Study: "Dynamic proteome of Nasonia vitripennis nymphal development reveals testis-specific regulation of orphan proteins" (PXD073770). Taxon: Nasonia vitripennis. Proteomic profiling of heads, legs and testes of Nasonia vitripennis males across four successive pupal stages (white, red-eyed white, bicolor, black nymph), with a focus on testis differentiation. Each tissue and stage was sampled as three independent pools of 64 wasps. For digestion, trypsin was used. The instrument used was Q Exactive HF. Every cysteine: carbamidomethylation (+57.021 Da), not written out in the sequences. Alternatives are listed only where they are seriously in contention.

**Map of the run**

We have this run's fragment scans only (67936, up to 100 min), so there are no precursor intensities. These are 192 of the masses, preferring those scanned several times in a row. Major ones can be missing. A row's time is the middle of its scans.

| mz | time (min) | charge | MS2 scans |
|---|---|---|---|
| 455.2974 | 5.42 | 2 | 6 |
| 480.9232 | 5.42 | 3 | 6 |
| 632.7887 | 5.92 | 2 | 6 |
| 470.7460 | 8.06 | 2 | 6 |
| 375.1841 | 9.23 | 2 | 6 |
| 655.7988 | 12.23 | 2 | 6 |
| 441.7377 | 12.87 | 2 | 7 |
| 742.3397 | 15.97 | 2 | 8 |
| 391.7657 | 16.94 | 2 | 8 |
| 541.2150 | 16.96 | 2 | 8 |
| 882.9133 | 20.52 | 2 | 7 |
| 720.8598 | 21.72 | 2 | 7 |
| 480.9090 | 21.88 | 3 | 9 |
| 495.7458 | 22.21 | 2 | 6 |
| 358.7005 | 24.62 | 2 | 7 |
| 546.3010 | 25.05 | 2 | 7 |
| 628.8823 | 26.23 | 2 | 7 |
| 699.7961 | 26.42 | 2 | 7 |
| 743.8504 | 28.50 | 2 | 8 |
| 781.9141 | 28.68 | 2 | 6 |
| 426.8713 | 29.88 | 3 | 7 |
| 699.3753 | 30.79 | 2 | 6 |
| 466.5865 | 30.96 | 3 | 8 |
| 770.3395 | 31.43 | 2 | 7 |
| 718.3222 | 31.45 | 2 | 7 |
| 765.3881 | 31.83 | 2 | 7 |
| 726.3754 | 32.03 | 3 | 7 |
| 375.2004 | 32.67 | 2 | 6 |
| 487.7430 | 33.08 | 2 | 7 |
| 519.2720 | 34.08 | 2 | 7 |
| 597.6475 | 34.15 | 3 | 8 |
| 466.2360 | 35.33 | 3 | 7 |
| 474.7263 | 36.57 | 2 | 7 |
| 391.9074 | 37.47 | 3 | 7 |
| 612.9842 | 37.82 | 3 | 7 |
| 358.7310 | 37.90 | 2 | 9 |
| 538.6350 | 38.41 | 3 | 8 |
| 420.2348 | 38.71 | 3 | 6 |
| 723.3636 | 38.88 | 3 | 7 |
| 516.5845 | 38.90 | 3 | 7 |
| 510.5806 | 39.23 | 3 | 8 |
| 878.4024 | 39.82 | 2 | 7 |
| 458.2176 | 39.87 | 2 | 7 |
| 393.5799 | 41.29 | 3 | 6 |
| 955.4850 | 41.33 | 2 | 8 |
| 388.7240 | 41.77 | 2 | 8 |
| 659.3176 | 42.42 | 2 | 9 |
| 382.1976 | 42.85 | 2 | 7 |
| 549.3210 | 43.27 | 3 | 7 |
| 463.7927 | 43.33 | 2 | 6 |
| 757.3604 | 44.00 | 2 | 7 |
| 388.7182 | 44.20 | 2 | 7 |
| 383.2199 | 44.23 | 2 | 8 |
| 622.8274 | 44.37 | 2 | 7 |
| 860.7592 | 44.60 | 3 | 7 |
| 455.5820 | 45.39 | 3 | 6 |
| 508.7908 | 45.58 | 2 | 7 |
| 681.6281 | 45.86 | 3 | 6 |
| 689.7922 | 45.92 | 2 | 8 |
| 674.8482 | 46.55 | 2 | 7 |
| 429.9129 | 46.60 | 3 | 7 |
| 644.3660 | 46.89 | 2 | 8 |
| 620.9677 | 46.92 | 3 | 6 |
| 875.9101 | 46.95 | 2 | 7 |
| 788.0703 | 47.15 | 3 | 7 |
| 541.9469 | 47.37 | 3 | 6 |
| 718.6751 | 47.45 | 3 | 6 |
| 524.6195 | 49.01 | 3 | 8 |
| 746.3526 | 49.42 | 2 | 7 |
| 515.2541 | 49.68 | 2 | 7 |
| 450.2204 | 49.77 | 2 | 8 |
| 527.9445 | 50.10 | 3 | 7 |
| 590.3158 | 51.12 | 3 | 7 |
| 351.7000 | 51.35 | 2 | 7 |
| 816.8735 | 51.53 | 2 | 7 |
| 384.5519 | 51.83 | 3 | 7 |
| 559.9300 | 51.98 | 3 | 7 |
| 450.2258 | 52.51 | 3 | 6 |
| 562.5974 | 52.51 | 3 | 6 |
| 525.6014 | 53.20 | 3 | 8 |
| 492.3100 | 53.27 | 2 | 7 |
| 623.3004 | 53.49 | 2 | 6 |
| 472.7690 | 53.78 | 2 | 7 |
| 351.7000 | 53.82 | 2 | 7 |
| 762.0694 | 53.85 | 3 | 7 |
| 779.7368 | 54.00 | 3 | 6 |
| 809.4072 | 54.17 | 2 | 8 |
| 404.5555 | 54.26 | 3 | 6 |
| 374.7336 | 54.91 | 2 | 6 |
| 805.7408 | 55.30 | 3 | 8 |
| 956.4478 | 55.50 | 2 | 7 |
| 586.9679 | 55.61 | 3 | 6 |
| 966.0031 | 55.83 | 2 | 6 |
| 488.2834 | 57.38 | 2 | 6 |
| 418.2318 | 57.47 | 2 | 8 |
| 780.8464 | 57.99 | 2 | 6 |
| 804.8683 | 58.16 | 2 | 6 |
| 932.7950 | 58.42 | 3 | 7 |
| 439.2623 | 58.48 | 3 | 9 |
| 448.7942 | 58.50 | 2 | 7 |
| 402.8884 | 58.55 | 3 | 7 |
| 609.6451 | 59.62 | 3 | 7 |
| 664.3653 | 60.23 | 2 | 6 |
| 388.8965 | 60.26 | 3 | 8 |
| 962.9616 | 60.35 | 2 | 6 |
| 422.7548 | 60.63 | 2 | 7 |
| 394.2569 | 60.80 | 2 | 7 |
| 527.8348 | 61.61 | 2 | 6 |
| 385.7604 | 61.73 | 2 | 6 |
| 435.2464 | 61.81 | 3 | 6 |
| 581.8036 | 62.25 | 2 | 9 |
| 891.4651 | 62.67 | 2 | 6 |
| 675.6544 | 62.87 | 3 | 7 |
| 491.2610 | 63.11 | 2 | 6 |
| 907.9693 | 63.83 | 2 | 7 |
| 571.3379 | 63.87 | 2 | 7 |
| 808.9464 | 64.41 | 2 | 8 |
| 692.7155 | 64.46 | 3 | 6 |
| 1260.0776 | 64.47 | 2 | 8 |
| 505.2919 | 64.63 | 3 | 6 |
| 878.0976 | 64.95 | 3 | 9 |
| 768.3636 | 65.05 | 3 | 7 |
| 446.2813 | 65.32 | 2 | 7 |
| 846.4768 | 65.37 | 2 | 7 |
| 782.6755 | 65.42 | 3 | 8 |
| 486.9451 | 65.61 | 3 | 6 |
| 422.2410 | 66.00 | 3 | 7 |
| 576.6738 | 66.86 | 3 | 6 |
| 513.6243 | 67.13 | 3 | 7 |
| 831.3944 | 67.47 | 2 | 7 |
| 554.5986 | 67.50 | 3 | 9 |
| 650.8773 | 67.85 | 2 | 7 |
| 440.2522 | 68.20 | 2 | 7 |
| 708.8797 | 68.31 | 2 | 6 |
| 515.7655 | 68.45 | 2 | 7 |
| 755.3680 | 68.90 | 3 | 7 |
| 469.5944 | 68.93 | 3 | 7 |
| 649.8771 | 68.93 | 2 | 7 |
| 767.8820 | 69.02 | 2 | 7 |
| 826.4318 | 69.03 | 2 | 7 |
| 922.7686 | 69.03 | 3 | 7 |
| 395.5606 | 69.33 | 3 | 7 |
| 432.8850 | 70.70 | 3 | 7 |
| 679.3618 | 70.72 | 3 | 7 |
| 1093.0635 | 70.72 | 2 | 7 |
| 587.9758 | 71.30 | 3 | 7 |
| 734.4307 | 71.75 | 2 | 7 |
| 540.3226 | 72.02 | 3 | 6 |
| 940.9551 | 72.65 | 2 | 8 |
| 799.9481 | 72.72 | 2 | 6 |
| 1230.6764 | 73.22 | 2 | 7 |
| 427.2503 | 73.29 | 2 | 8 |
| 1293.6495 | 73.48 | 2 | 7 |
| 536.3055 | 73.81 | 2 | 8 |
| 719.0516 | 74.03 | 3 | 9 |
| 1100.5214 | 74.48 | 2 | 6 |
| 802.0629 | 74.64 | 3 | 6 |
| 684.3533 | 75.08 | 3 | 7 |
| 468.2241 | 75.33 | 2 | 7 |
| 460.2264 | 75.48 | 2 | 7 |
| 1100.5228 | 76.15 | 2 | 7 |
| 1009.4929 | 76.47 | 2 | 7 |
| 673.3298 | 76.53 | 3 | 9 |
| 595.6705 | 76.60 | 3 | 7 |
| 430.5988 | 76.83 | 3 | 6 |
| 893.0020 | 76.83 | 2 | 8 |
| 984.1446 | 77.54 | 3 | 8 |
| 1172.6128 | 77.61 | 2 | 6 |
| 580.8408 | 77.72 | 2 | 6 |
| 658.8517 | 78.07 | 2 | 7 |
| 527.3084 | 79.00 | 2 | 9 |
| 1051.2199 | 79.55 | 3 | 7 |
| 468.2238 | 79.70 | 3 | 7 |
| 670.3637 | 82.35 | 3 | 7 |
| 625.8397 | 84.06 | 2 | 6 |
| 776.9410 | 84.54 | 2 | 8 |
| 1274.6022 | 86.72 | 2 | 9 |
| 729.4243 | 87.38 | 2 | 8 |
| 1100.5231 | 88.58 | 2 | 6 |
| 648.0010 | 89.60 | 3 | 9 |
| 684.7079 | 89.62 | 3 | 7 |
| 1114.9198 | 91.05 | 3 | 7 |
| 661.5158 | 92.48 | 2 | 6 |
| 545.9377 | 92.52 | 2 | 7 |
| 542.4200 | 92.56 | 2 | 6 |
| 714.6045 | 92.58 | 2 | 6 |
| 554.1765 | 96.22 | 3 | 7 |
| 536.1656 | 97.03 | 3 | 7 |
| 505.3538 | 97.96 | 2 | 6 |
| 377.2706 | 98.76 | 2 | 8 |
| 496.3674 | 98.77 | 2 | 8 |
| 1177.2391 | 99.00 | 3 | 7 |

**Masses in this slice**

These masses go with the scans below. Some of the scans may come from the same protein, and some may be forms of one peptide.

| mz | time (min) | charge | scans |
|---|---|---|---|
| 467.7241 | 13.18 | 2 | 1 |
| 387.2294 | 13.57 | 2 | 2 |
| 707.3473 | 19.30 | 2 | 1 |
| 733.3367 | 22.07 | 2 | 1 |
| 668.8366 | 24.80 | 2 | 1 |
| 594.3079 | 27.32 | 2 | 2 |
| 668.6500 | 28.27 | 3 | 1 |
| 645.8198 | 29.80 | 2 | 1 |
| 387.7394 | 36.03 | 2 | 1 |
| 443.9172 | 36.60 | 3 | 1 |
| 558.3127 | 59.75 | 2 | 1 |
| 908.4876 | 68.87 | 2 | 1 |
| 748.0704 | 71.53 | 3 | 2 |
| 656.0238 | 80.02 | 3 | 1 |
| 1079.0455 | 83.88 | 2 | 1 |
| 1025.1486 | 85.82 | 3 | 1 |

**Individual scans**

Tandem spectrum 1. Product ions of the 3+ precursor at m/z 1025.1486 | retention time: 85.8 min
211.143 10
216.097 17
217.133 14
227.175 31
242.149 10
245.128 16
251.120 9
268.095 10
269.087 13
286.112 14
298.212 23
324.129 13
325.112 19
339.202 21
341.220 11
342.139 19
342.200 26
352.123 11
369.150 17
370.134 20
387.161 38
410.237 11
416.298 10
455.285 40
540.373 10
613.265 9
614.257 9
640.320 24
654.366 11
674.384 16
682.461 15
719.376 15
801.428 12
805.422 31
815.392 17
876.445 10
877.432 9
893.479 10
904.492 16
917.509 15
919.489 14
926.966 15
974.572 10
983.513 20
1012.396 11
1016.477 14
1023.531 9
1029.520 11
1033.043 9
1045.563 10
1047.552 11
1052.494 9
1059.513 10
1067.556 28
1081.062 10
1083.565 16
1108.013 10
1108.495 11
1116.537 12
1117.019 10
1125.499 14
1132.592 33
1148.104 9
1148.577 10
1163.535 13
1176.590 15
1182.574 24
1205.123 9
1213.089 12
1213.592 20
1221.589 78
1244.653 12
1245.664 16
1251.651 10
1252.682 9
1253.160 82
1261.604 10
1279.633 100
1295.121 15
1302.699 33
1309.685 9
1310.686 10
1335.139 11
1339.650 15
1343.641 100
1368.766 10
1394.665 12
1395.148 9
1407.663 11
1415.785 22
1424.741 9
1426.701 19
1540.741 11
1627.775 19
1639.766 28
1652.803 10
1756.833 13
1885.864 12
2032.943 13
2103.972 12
Peak labels: no ion series assigned
Candidate: none found

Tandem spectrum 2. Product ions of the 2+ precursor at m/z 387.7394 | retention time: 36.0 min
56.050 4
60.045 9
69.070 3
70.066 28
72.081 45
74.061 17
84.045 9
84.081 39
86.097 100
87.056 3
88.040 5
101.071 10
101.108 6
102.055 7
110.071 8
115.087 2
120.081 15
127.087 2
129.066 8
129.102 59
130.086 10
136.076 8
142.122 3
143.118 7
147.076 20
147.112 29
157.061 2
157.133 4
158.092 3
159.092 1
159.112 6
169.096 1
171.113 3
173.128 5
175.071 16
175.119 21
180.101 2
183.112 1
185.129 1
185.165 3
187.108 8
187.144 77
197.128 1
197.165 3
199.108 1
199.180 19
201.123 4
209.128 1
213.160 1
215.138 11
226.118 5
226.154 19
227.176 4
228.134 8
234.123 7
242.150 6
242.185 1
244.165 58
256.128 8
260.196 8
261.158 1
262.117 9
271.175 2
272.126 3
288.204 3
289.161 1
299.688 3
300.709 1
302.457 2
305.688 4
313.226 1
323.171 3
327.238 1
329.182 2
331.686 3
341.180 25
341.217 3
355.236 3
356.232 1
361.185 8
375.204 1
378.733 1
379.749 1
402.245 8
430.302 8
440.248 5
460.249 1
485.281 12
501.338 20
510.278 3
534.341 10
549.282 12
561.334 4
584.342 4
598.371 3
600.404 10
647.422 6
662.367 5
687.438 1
Peak labels:
60.045: a1
72.081: immonium V
84.081: immonium K-NH3
86.097: immonium L/I
101.108: immonium K
129.102: y1-H2O
130.086: y1-NH3
147.076: a2
147.112: y1
157.061: b2-H2O
175.071: b2
228.134: VAG internal
242.150: AGL internal
242.185: y2-H2O
256.128: b3-H2O
260.196: y2
300.709: y6(2+)
341.217: VAGL internal
355.236: AGLI internal
378.733: p-H2O(2+)
430.302: y4
501.338: y5
600.404: y6
687.438: y7
Candidate: SSVAGLIK - near certain
Protein: TraB domain-containing protein (A0A7M7G651)

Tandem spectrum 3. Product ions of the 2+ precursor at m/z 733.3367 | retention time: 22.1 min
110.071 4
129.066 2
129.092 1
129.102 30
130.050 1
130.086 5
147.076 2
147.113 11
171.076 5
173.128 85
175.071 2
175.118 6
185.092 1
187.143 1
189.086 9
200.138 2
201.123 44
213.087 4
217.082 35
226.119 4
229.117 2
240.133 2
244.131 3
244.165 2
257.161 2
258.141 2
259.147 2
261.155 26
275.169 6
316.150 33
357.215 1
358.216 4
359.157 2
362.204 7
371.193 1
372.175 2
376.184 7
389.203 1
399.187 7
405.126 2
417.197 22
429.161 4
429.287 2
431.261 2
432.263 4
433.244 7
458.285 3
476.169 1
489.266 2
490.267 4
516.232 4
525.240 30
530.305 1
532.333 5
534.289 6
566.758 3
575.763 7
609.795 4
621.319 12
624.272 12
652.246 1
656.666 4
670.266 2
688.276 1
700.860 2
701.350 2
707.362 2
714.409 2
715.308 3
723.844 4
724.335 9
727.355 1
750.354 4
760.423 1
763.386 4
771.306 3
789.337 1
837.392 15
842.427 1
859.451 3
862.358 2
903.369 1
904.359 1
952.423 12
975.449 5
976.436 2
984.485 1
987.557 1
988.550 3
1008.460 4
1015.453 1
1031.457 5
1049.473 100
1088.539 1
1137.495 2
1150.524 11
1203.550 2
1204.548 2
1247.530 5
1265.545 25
Peak labels:
129.102: y1-H2O
130.086: y1-NH3
147.113: y1
171.076: ST-H2O internal
173.128: a2
185.092: PD-CO internal
189.086: ST internal
201.123: b2
213.087: PD internal
217.082: DT internal
229.117: LD internal
244.131: y2-NH3
261.155: y2
316.150: b3
362.204: y3
389.203: a4
399.187: b4-H2O
417.197: b4
429.161: DTPD internal
433.244: y4
516.232: y10-H2O(2+)
525.240: y10(2+)
534.289: y5
566.758: y11-H2O(2+)
575.763: y11(2+)
621.319: y6
624.272: y12-H2O(2+)
724.335: p-H2O(2+)
750.354: y7
837.392: y8
952.423: y9
1031.457: y10-H2O
1049.473: y10
1150.524: y11
1247.530: y12-H2O
1265.545: y12
Candidate: SLDTPDSESTATNK - near certain
Protein: TraB domain-containing protein (A0A7M7G651)

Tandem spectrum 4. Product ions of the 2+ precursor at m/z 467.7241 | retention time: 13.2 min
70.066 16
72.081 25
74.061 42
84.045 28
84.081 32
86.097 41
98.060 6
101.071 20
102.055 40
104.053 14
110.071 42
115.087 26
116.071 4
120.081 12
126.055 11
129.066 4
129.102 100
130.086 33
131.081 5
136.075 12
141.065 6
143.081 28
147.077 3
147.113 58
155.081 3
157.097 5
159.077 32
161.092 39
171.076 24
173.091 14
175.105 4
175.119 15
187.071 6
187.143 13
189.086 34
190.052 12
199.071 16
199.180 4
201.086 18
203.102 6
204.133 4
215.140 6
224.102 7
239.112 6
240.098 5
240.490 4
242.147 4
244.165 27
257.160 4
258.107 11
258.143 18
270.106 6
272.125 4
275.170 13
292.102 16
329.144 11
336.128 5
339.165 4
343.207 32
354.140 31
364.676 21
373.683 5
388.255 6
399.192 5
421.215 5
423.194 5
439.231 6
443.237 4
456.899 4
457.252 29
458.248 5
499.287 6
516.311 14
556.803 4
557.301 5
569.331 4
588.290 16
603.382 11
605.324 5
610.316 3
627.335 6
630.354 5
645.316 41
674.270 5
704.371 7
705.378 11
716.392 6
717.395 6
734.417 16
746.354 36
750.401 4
Peak labels:
70.066: immonium P
74.061: a1
104.053: immonium M
161.092: a2
171.076: b2-H2O
175.119: y1
189.086: b2
272.125: b3-H2O
329.144: b4-H2O
343.207: y3
364.676: y7-H2O(2+)
373.683: y7(2+)
457.252: y4
588.290: y5
645.316: y6
746.354: y7
Candidate: TSTGMNPAR - near certain
Protein: Aquaporin AQPAn.G (A0A7M7QJE0)

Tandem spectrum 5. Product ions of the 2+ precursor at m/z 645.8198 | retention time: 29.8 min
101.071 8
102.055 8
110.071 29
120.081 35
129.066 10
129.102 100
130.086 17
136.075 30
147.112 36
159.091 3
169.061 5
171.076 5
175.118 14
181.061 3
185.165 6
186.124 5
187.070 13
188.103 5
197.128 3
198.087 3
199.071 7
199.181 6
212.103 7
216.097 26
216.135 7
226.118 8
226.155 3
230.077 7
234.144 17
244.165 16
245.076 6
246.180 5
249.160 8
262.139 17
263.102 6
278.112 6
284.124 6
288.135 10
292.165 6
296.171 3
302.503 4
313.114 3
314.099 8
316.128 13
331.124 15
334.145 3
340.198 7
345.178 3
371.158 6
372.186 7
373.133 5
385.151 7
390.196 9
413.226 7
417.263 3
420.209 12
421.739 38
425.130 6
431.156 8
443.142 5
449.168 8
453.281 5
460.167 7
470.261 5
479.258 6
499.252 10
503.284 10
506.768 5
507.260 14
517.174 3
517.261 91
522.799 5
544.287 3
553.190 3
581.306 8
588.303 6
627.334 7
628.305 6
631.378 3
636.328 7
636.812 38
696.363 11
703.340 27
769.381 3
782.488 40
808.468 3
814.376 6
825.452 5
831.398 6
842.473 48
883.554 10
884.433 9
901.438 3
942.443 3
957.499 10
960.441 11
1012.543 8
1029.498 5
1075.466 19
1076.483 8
Peak labels:
101.071: immonium Q
102.055: a1
120.081: immonium F
129.102: y1-H2O
130.086: y1-NH3
147.112: y1
169.061: b2-H2O
187.070: b2
262.139: y2
316.128: b3-H2O
334.145: b3
340.198: PNK internal
372.186: y3-H2O
390.196: y3
413.226: y7-NH3(2+)
421.739: y7(2+)
431.156: b4-H2O
449.168: b4
453.281: PNKI internal
479.258: y8(2+)
503.284: y4
581.306: y10(2+)
631.378: y5
636.812: p-H2O(2+)
696.363: PNKIQD internal
825.452: y7-NH3
842.473: y7
901.438: b8
957.499: y8
1029.498: b9
Candidate: EGFDPNKIQDK - near certain
Protein: Very long-chain fatty acid transport protein (A0A7M7TCC7)
Likely co-fragmented peptide: TNDEQWPGESK, charge 2, m/z 645.78; its peaks: b2 216.097, y2 234.144, b3 331.124, y4 420.209, b4 460.167, y5 517.261, y6 703.340, y7 831.398, y8 960.441, y9 1075.466

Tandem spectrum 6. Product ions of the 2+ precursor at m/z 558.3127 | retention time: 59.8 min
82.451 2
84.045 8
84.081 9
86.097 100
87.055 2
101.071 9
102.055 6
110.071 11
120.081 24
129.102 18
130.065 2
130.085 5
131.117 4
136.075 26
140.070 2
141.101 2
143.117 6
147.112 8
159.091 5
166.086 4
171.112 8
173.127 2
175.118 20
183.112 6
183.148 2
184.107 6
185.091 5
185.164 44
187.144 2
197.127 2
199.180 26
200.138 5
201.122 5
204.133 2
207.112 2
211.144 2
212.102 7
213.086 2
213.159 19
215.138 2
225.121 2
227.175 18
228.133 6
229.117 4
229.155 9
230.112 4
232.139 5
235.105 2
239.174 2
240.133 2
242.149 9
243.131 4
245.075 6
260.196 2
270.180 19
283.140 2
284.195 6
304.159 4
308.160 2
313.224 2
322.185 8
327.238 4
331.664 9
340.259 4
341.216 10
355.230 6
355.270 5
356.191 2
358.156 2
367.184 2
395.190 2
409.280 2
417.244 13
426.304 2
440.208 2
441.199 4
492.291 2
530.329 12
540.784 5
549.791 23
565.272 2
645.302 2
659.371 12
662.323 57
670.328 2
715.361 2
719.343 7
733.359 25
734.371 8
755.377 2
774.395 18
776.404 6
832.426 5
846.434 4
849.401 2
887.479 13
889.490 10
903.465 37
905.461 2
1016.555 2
Peak labels:
84.045: immonium E-H2O
86.097: immonium L/I
102.055: immonium E
120.081: immonium F
143.117: LG-CO internal
171.112: LG internal
175.118: y1
185.164: a2
212.102: PGG internal
213.159: b2
242.149: GLA internal
270.180: b3
283.140: y5(2+)
284.195: LGL internal
322.185: y2
331.664: y6(2+)
355.230: LGLA internal
367.184: y7(2+)
549.791: p-NH3(2+)
565.272: y5
645.302: y6-NH3
662.323: y6
715.361: y7-H2O
733.359: y7
846.434: y8
903.465: y9
1016.555: y10
Candidate: VLGLAPGGEFR - near certain
Protein: TraB domain-containing protein (A0A7M7G651)

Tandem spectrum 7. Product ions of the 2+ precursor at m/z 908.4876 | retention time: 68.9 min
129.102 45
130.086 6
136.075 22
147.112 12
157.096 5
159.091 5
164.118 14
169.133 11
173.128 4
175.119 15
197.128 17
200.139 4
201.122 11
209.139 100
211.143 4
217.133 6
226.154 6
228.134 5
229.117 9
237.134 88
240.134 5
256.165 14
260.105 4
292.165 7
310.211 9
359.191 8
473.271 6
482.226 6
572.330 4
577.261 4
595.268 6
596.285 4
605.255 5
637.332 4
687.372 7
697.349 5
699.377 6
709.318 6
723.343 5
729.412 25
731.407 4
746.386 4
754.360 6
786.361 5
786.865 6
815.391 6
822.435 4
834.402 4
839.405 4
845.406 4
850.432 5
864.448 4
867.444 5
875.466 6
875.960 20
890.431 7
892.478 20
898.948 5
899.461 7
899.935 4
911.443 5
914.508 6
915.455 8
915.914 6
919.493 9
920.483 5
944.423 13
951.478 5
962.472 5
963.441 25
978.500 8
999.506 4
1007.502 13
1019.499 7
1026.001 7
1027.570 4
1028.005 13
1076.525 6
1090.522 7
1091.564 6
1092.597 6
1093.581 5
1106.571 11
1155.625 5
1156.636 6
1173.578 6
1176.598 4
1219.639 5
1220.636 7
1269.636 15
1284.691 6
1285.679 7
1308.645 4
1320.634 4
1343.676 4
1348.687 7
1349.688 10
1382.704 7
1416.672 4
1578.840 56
Peak labels: no ion series assigned
Candidate: not identified

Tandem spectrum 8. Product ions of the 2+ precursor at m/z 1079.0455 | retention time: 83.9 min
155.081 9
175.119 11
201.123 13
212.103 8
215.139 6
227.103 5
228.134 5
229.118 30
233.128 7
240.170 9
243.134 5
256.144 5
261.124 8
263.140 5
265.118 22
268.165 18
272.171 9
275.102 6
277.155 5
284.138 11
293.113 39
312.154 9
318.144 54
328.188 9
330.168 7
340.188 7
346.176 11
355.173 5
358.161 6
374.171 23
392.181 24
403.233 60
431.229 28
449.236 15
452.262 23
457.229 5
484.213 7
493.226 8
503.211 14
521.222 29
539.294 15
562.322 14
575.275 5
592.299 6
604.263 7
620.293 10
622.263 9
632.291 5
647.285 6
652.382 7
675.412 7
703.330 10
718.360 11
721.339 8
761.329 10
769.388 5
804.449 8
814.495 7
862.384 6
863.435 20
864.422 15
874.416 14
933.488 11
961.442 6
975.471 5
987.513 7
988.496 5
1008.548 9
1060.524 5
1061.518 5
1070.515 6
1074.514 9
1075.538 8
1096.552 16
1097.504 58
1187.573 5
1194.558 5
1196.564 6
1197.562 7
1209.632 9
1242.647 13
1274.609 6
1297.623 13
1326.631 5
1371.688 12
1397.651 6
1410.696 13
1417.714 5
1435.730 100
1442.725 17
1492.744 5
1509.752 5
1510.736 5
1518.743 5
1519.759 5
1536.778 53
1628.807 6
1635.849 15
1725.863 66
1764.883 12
Peak labels:
201.123: y2-NH3
265.118: a2
275.102: b2-H2O
293.113: b2
312.154: EVT-H2O internal
328.188: VEV internal
330.168: EVT internal
340.188: PEL internal
374.171: b3-H2O
392.181: b3
431.229: y5-H2O
449.236: y5
493.226: a4
503.211: b4-H2O
521.222: b4
562.322: y6
592.299: a5
620.293: b5
632.291: PELYE internal
703.330: b6-H2O
718.360: y13(2+)
721.339: b6
804.449: y8
933.488: y9
1060.524: b9
1061.518: b9+i
1096.552: y10
1209.632: y11
1417.714: y13-H2O
1435.730: y13
1519.759: y14-NH3
1536.778: y14
1635.849: y15
1764.883: y16
Candidate: EYVEVTPELYEEIISGSAK selected as M+1 - near certain
Protein: Very long-chain fatty acid transport protein (A0A7M7TCC7)

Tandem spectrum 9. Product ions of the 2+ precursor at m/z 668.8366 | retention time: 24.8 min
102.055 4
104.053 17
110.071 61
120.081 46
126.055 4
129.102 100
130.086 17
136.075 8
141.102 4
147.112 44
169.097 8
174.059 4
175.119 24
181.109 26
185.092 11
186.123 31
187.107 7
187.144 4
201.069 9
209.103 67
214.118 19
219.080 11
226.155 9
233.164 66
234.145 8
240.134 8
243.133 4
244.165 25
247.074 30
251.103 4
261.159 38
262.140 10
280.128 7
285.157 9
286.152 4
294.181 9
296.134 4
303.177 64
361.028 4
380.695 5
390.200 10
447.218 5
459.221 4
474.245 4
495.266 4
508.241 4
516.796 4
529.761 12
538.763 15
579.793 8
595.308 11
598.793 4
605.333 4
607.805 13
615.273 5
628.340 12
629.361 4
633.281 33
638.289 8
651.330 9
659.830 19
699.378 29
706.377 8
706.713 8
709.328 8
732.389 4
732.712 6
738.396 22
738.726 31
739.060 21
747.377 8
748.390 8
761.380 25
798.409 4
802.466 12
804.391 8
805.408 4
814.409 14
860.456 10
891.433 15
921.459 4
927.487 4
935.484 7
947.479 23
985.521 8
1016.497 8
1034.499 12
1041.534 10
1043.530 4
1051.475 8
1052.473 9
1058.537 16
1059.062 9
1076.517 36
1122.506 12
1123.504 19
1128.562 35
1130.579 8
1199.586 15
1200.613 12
Peak labels:
110.071: immonium H
175.119: y1
181.109: a2
209.103: b2
286.152: y2-NH3
296.134: b3
303.177: y2
628.340: y5
638.289: b6
659.830: p-H2O(2+)
699.378: y6
709.328: b7
814.409: y7
927.487: y8
1034.499: b10
1041.534: y9
1128.562: y10
Candidate: HASNIDAPLDQR - near certain
Protein: Double-strand-break repair protein rad21 homolog (A0A7M7G427)
Likely co-fragmented peptide: FLESVKGENADK, charge 2, m/z 668.84; its peaks: y1 147.112, b2 261.159, y2 262.140, b3 390.200, y4 447.218, y6 633.281, y7 761.380, y9 947.479, y10 1076.517

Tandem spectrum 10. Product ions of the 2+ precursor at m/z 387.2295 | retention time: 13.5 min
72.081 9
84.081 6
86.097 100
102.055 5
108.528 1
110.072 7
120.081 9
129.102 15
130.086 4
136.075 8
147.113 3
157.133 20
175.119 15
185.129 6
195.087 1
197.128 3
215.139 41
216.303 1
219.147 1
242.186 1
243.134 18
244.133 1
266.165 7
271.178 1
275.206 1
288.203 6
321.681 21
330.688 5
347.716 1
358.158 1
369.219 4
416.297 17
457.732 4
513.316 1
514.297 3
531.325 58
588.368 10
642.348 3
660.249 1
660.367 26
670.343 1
Peak labels: no ion series assigned
Candidate: unassigned

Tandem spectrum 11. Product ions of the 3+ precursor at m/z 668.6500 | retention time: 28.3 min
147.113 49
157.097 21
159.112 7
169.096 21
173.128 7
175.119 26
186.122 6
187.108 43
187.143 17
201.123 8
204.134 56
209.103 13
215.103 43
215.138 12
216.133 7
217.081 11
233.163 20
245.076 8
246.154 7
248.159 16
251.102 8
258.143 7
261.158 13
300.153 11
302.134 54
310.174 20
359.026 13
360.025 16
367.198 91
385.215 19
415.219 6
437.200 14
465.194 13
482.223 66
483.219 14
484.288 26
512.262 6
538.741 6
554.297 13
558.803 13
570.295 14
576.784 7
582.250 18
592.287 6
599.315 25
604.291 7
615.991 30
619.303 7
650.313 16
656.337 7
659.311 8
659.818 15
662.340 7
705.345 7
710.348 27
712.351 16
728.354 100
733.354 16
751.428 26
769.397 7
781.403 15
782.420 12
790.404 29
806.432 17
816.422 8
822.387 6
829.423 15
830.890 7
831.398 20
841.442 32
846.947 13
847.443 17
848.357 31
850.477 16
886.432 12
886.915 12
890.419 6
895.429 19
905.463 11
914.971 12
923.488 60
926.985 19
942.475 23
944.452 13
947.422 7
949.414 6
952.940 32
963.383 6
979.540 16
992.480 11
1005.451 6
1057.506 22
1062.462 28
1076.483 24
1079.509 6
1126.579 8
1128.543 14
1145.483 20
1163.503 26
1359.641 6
Peak labels:
147.113: y1
187.108: a2
215.103: b2
248.159: y2
302.134: SDV internal
385.215: y3
484.288: y4
582.250: b11(2+)
599.315: y5
710.348: y6-H2O
728.354: y6
822.387: y15-NH3(2+)
830.890: y15(2+)
841.442: y7
848.357: b8
886.432: y16-H2O(2+)
886.915: y16-NH3(2+)
895.429: y16(2+)
942.475: y8
947.422: b9
952.940: y17(2+)
1057.506: y9
1062.462: b10
1145.483: b11-H2O
1163.503: b11
Candidate: VDESSKSDVDTIEDVHTK - near certain
Protein: TraB domain-containing protein (A0A7M7G651)

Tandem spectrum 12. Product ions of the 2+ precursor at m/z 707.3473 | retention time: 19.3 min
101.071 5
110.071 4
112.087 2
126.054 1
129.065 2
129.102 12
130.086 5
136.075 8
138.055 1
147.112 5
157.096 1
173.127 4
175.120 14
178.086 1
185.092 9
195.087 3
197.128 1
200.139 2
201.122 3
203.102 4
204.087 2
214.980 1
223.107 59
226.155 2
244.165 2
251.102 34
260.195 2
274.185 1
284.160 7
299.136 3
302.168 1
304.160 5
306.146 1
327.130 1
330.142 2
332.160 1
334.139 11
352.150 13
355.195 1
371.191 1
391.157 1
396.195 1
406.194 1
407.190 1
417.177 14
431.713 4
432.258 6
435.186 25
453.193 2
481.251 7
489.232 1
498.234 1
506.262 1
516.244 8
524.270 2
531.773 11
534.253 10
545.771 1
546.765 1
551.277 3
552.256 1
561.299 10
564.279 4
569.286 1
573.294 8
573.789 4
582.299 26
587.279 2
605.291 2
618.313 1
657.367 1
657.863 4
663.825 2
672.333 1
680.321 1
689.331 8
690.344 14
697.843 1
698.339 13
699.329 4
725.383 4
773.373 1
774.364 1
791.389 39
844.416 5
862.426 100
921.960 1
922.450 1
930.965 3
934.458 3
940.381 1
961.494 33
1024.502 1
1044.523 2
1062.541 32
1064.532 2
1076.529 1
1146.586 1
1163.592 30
Peak labels:
112.087: immonium R-NH3
136.075: immonium Y
173.127: TV-CO internal
175.120: y1
185.092: TT-H2O internal
201.122: TV internal
203.102: TT internal
223.107: a2
251.102: b2
284.160: TTV-H2O internal
302.168: TTV internal
304.160: y2
334.139: b3-H2O
352.150: b3
396.195: y6(2+)
431.713: y7(2+)
432.258: y3
435.186: b4-H2O
453.193: b4
481.251: y8(2+)
524.270: a5
531.773: y9(2+)
534.253: b5-H2O
546.765: b10-H2O(2+)
552.256: b5
561.299: y4
573.294: y10-H2O(2+)
573.789: y10-NH3(2+)
582.299: y10(2+)
605.291: b6-H2O
663.825: y11(2+)
672.333: y5-H2O
690.344: y5
698.339: p-H2O(2+)
773.373: y6-H2O
774.364: y6-NH3
791.389: y6
844.416: y7-H2O
862.426: y7
961.494: y8
1044.523: y9-H2O
1062.541: y9
1163.592: y10
Candidate: SYTTVATEEKER - near certain
Protein: Aquaporin AQPAn.G (A0A7M7QJE0)

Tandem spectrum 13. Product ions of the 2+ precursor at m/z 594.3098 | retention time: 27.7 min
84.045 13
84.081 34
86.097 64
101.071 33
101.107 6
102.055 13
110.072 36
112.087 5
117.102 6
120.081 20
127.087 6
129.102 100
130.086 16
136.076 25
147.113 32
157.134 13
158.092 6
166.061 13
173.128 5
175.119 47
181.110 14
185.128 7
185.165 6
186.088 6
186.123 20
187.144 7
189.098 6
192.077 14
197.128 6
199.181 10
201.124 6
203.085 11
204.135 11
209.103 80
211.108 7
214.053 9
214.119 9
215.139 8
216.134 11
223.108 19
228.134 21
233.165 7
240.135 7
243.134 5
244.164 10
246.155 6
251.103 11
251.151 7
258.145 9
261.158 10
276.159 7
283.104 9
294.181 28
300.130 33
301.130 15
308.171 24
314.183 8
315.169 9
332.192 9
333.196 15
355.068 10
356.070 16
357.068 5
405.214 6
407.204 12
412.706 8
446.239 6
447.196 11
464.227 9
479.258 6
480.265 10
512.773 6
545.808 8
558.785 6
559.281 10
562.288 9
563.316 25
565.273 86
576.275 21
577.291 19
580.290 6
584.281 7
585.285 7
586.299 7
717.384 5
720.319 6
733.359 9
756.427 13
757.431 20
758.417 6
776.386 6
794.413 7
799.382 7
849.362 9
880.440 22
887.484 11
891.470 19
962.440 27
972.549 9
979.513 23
Peak labels:
84.045: immonium E-H2O
84.081: immonium K-NH3
86.097: immonium L/I
101.107: immonium K
102.055: immonium E
110.072: immonium H
120.081: immonium F
129.102: y1-H2O
130.086: y1-NH3
147.113: y1
181.110: a2
209.103: b2
258.145: y2-H2O
276.159: y2
308.171: b3
558.785: y9(2+)
584.281: b5
733.359: y6
799.382: b7
880.440: y7
979.513: y8
Candidate: AHVFETNIEK - very likely
Protein: Double-strand-break repair protein rad21 homolog (A0A7M7G427)

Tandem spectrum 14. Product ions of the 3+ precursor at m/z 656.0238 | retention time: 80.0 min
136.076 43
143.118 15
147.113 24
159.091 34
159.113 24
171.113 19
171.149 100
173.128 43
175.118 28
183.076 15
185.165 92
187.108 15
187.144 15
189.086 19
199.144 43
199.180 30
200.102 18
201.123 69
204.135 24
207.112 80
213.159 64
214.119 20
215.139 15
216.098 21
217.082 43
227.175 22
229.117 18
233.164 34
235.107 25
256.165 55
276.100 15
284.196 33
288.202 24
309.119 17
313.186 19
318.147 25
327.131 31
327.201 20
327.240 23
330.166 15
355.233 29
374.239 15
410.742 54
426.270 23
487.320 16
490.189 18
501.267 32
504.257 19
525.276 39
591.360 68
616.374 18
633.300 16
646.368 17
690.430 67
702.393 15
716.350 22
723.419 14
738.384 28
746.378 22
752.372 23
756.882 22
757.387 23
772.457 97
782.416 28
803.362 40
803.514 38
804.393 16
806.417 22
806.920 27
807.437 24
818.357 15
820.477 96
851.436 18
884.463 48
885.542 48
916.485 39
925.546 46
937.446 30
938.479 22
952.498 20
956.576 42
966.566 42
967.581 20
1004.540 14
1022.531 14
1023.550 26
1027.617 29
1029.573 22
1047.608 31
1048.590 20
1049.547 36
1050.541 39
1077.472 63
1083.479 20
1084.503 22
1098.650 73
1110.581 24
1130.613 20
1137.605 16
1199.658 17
Peak labels:
147.113: y1
159.091: immonium W
171.149: a2
187.108: y2-NH3
199.144: b2
204.135: y2
256.165: b3
327.240: a4
355.233: b4
504.257: y4
633.300: y5
746.378: y6
756.882: y14(2+)
757.387: y14(2+)+i
806.417: y15(2+)
806.920: y15(2+)+i
884.463: y17(2+)
916.485: y8
1029.573: y9
1130.613: y10
Candidate: VVGVVGMGHTLGIIENWGK - near certain
Protein: TraB domain-containing protein (A0A7M7G651)

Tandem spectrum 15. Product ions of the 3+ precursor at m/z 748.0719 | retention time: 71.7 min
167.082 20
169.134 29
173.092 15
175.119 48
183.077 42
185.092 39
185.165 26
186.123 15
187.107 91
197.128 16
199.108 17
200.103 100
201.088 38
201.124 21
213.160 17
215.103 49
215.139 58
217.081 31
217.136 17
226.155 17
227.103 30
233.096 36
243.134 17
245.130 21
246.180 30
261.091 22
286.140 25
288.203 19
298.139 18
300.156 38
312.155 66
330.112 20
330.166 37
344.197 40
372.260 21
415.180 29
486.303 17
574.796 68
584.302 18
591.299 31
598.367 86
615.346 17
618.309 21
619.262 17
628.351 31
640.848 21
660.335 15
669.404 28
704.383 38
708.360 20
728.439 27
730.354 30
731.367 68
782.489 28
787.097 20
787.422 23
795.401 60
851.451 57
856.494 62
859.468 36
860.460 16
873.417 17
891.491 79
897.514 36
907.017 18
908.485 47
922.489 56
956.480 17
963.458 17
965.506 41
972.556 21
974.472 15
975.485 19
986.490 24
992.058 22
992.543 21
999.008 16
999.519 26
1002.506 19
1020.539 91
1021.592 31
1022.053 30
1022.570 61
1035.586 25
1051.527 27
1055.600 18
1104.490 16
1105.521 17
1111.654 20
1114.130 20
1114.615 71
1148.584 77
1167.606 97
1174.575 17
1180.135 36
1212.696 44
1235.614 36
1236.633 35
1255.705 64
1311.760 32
Peak labels:
175.119: y1
183.077: b2-NH3
200.103: b2
598.367: y5
669.404: y6
782.489: y7
897.514: y8
965.506: y18(2+)
1022.053: y19(2+)
1111.654: y10
1212.696: y11
1311.760: y12
Candidate: AQLSDTSDIVTTLDLAPPTKR - near certain
Protein: Double-strand-break repair protein rad21 homolog (A0A7M7G427)
Likely co-fragmented peptide: EMSPEAFIETDVK, charge 2, m/z 748.35; its peaks: y2 246.180, b2 261.091, y5 591.299, y6 704.383, y7 851.451, y8 922.489, y9 1051.527, y10 1148.584, y11 1235.614

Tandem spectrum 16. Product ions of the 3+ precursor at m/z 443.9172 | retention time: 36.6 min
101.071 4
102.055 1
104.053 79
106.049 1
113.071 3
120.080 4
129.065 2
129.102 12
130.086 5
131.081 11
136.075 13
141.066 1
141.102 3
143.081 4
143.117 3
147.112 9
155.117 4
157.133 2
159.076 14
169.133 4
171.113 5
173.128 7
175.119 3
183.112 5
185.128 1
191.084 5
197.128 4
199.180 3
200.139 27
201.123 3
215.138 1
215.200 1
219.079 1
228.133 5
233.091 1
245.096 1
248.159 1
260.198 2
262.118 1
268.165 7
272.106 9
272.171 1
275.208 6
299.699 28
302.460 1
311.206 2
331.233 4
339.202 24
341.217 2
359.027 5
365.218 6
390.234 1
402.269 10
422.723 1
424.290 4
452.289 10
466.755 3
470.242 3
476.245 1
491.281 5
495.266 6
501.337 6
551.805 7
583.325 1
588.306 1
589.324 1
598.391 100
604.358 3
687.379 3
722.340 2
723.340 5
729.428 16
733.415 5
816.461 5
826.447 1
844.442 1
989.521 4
Peak labels:
101.071: immonium Q
102.055: immonium E
129.102: y1-H2O
130.086: y1-NH3
147.112: y1
200.139: a2
228.133: b2
275.208: y2
341.217: b3
390.234: y3
422.723: y7-NH3(2+)
466.755: y8(2+)
491.281: y4
495.266: y9(2+)
551.805: y10(2+)
604.358: y5
733.415: y6
844.442: y7-NH3
989.521: y9
Candidate: NILGAQELTDKK - near certain
Protein: Aquaporin AQPAn.G (A0A7M7QJE0)
Likely co-fragmented peptide: ASMPVAAIK, charge 2, m/z 444.25; its peaks: b2 159.076, y2 260.198, y3 331.233, y4 402.269, y5 501.337, y6 598.391, y7 729.428, y8 816.461

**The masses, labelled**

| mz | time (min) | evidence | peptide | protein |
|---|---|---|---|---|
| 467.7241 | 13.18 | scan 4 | TSTGMNPAR | Aquaporin AQPAn.G (A0A7M7QJE0) |
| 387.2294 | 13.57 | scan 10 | not assigned | - |
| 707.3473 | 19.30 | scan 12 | SYTTVATEEKER | Aquaporin AQPAn.G (A0A7M7QJE0) |
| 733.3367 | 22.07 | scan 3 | SLDTPDSESTATNK | TraB domain-containing protein (A0A7M7G651) |
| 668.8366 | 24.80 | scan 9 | HASNIDAPLDQR | Double-strand-break repair protein rad21 homolog (A0A7M7G427) |
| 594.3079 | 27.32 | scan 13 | AHVFETNIEK | Double-strand-break repair protein rad21 homolog (A0A7M7G427) |
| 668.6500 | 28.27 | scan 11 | VDESSKSDVDTIEDVHTK | TraB domain-containing protein (A0A7M7G651) |
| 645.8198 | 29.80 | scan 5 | EGFDPNKIQDK | Very long-chain fatty acid transport protein (A0A7M7TCC7) |
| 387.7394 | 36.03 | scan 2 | SSVAGLIK | TraB domain-containing protein (A0A7M7G651) |
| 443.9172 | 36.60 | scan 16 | NILGAQELTDKK | Aquaporin AQPAn.G (A0A7M7QJE0) |
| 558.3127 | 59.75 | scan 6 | VLGLAPGGEFR | TraB domain-containing protein (A0A7M7G651) |
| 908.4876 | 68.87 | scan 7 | not assigned | - |
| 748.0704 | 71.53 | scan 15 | AQLSDTSDIVTTLDLAPPTKR | Double-strand-break repair protein rad21 homolog (A0A7M7G427) |
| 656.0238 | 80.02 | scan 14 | VVGVVGMGHTLGIIENWGK | TraB domain-containing protein (A0A7M7G651) |
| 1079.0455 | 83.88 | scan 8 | EYVEVTPELYEEIISGSAK selected as M+1 | Very long-chain fatty acid transport protein (A0A7M7TCC7) |
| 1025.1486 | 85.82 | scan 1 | not assigned | - |

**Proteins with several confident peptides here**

- Scans 2, 3, 6, 11 and 14: 5 peptides of TraB domain-containing protein (A0A7M7G651). These scans cover residues 57-74, 77-90, 234-244, 359-377 and 431-438 of its 450 residues.
- Scans 4, 12 and 16: 3 peptides of Aquaporin AQPAn.G (A0A7M7QJE0). These scans cover residues 6-17, 185-193 and 240-251 of its 262 residues.
- Scans 5 and 8: 2 peptides of Very long-chain fatty acid transport protein (A0A7M7TCC7). These scans cover residues 611-621 and 630-648 of its 649 residues.
- Scans 9, 13 and 15: 3 peptides of Double-strand-break repair protein rad21 homolog (A0A7M7G427). These scans cover residues 30-39, 176-187 and 404-424 of its 779 residues.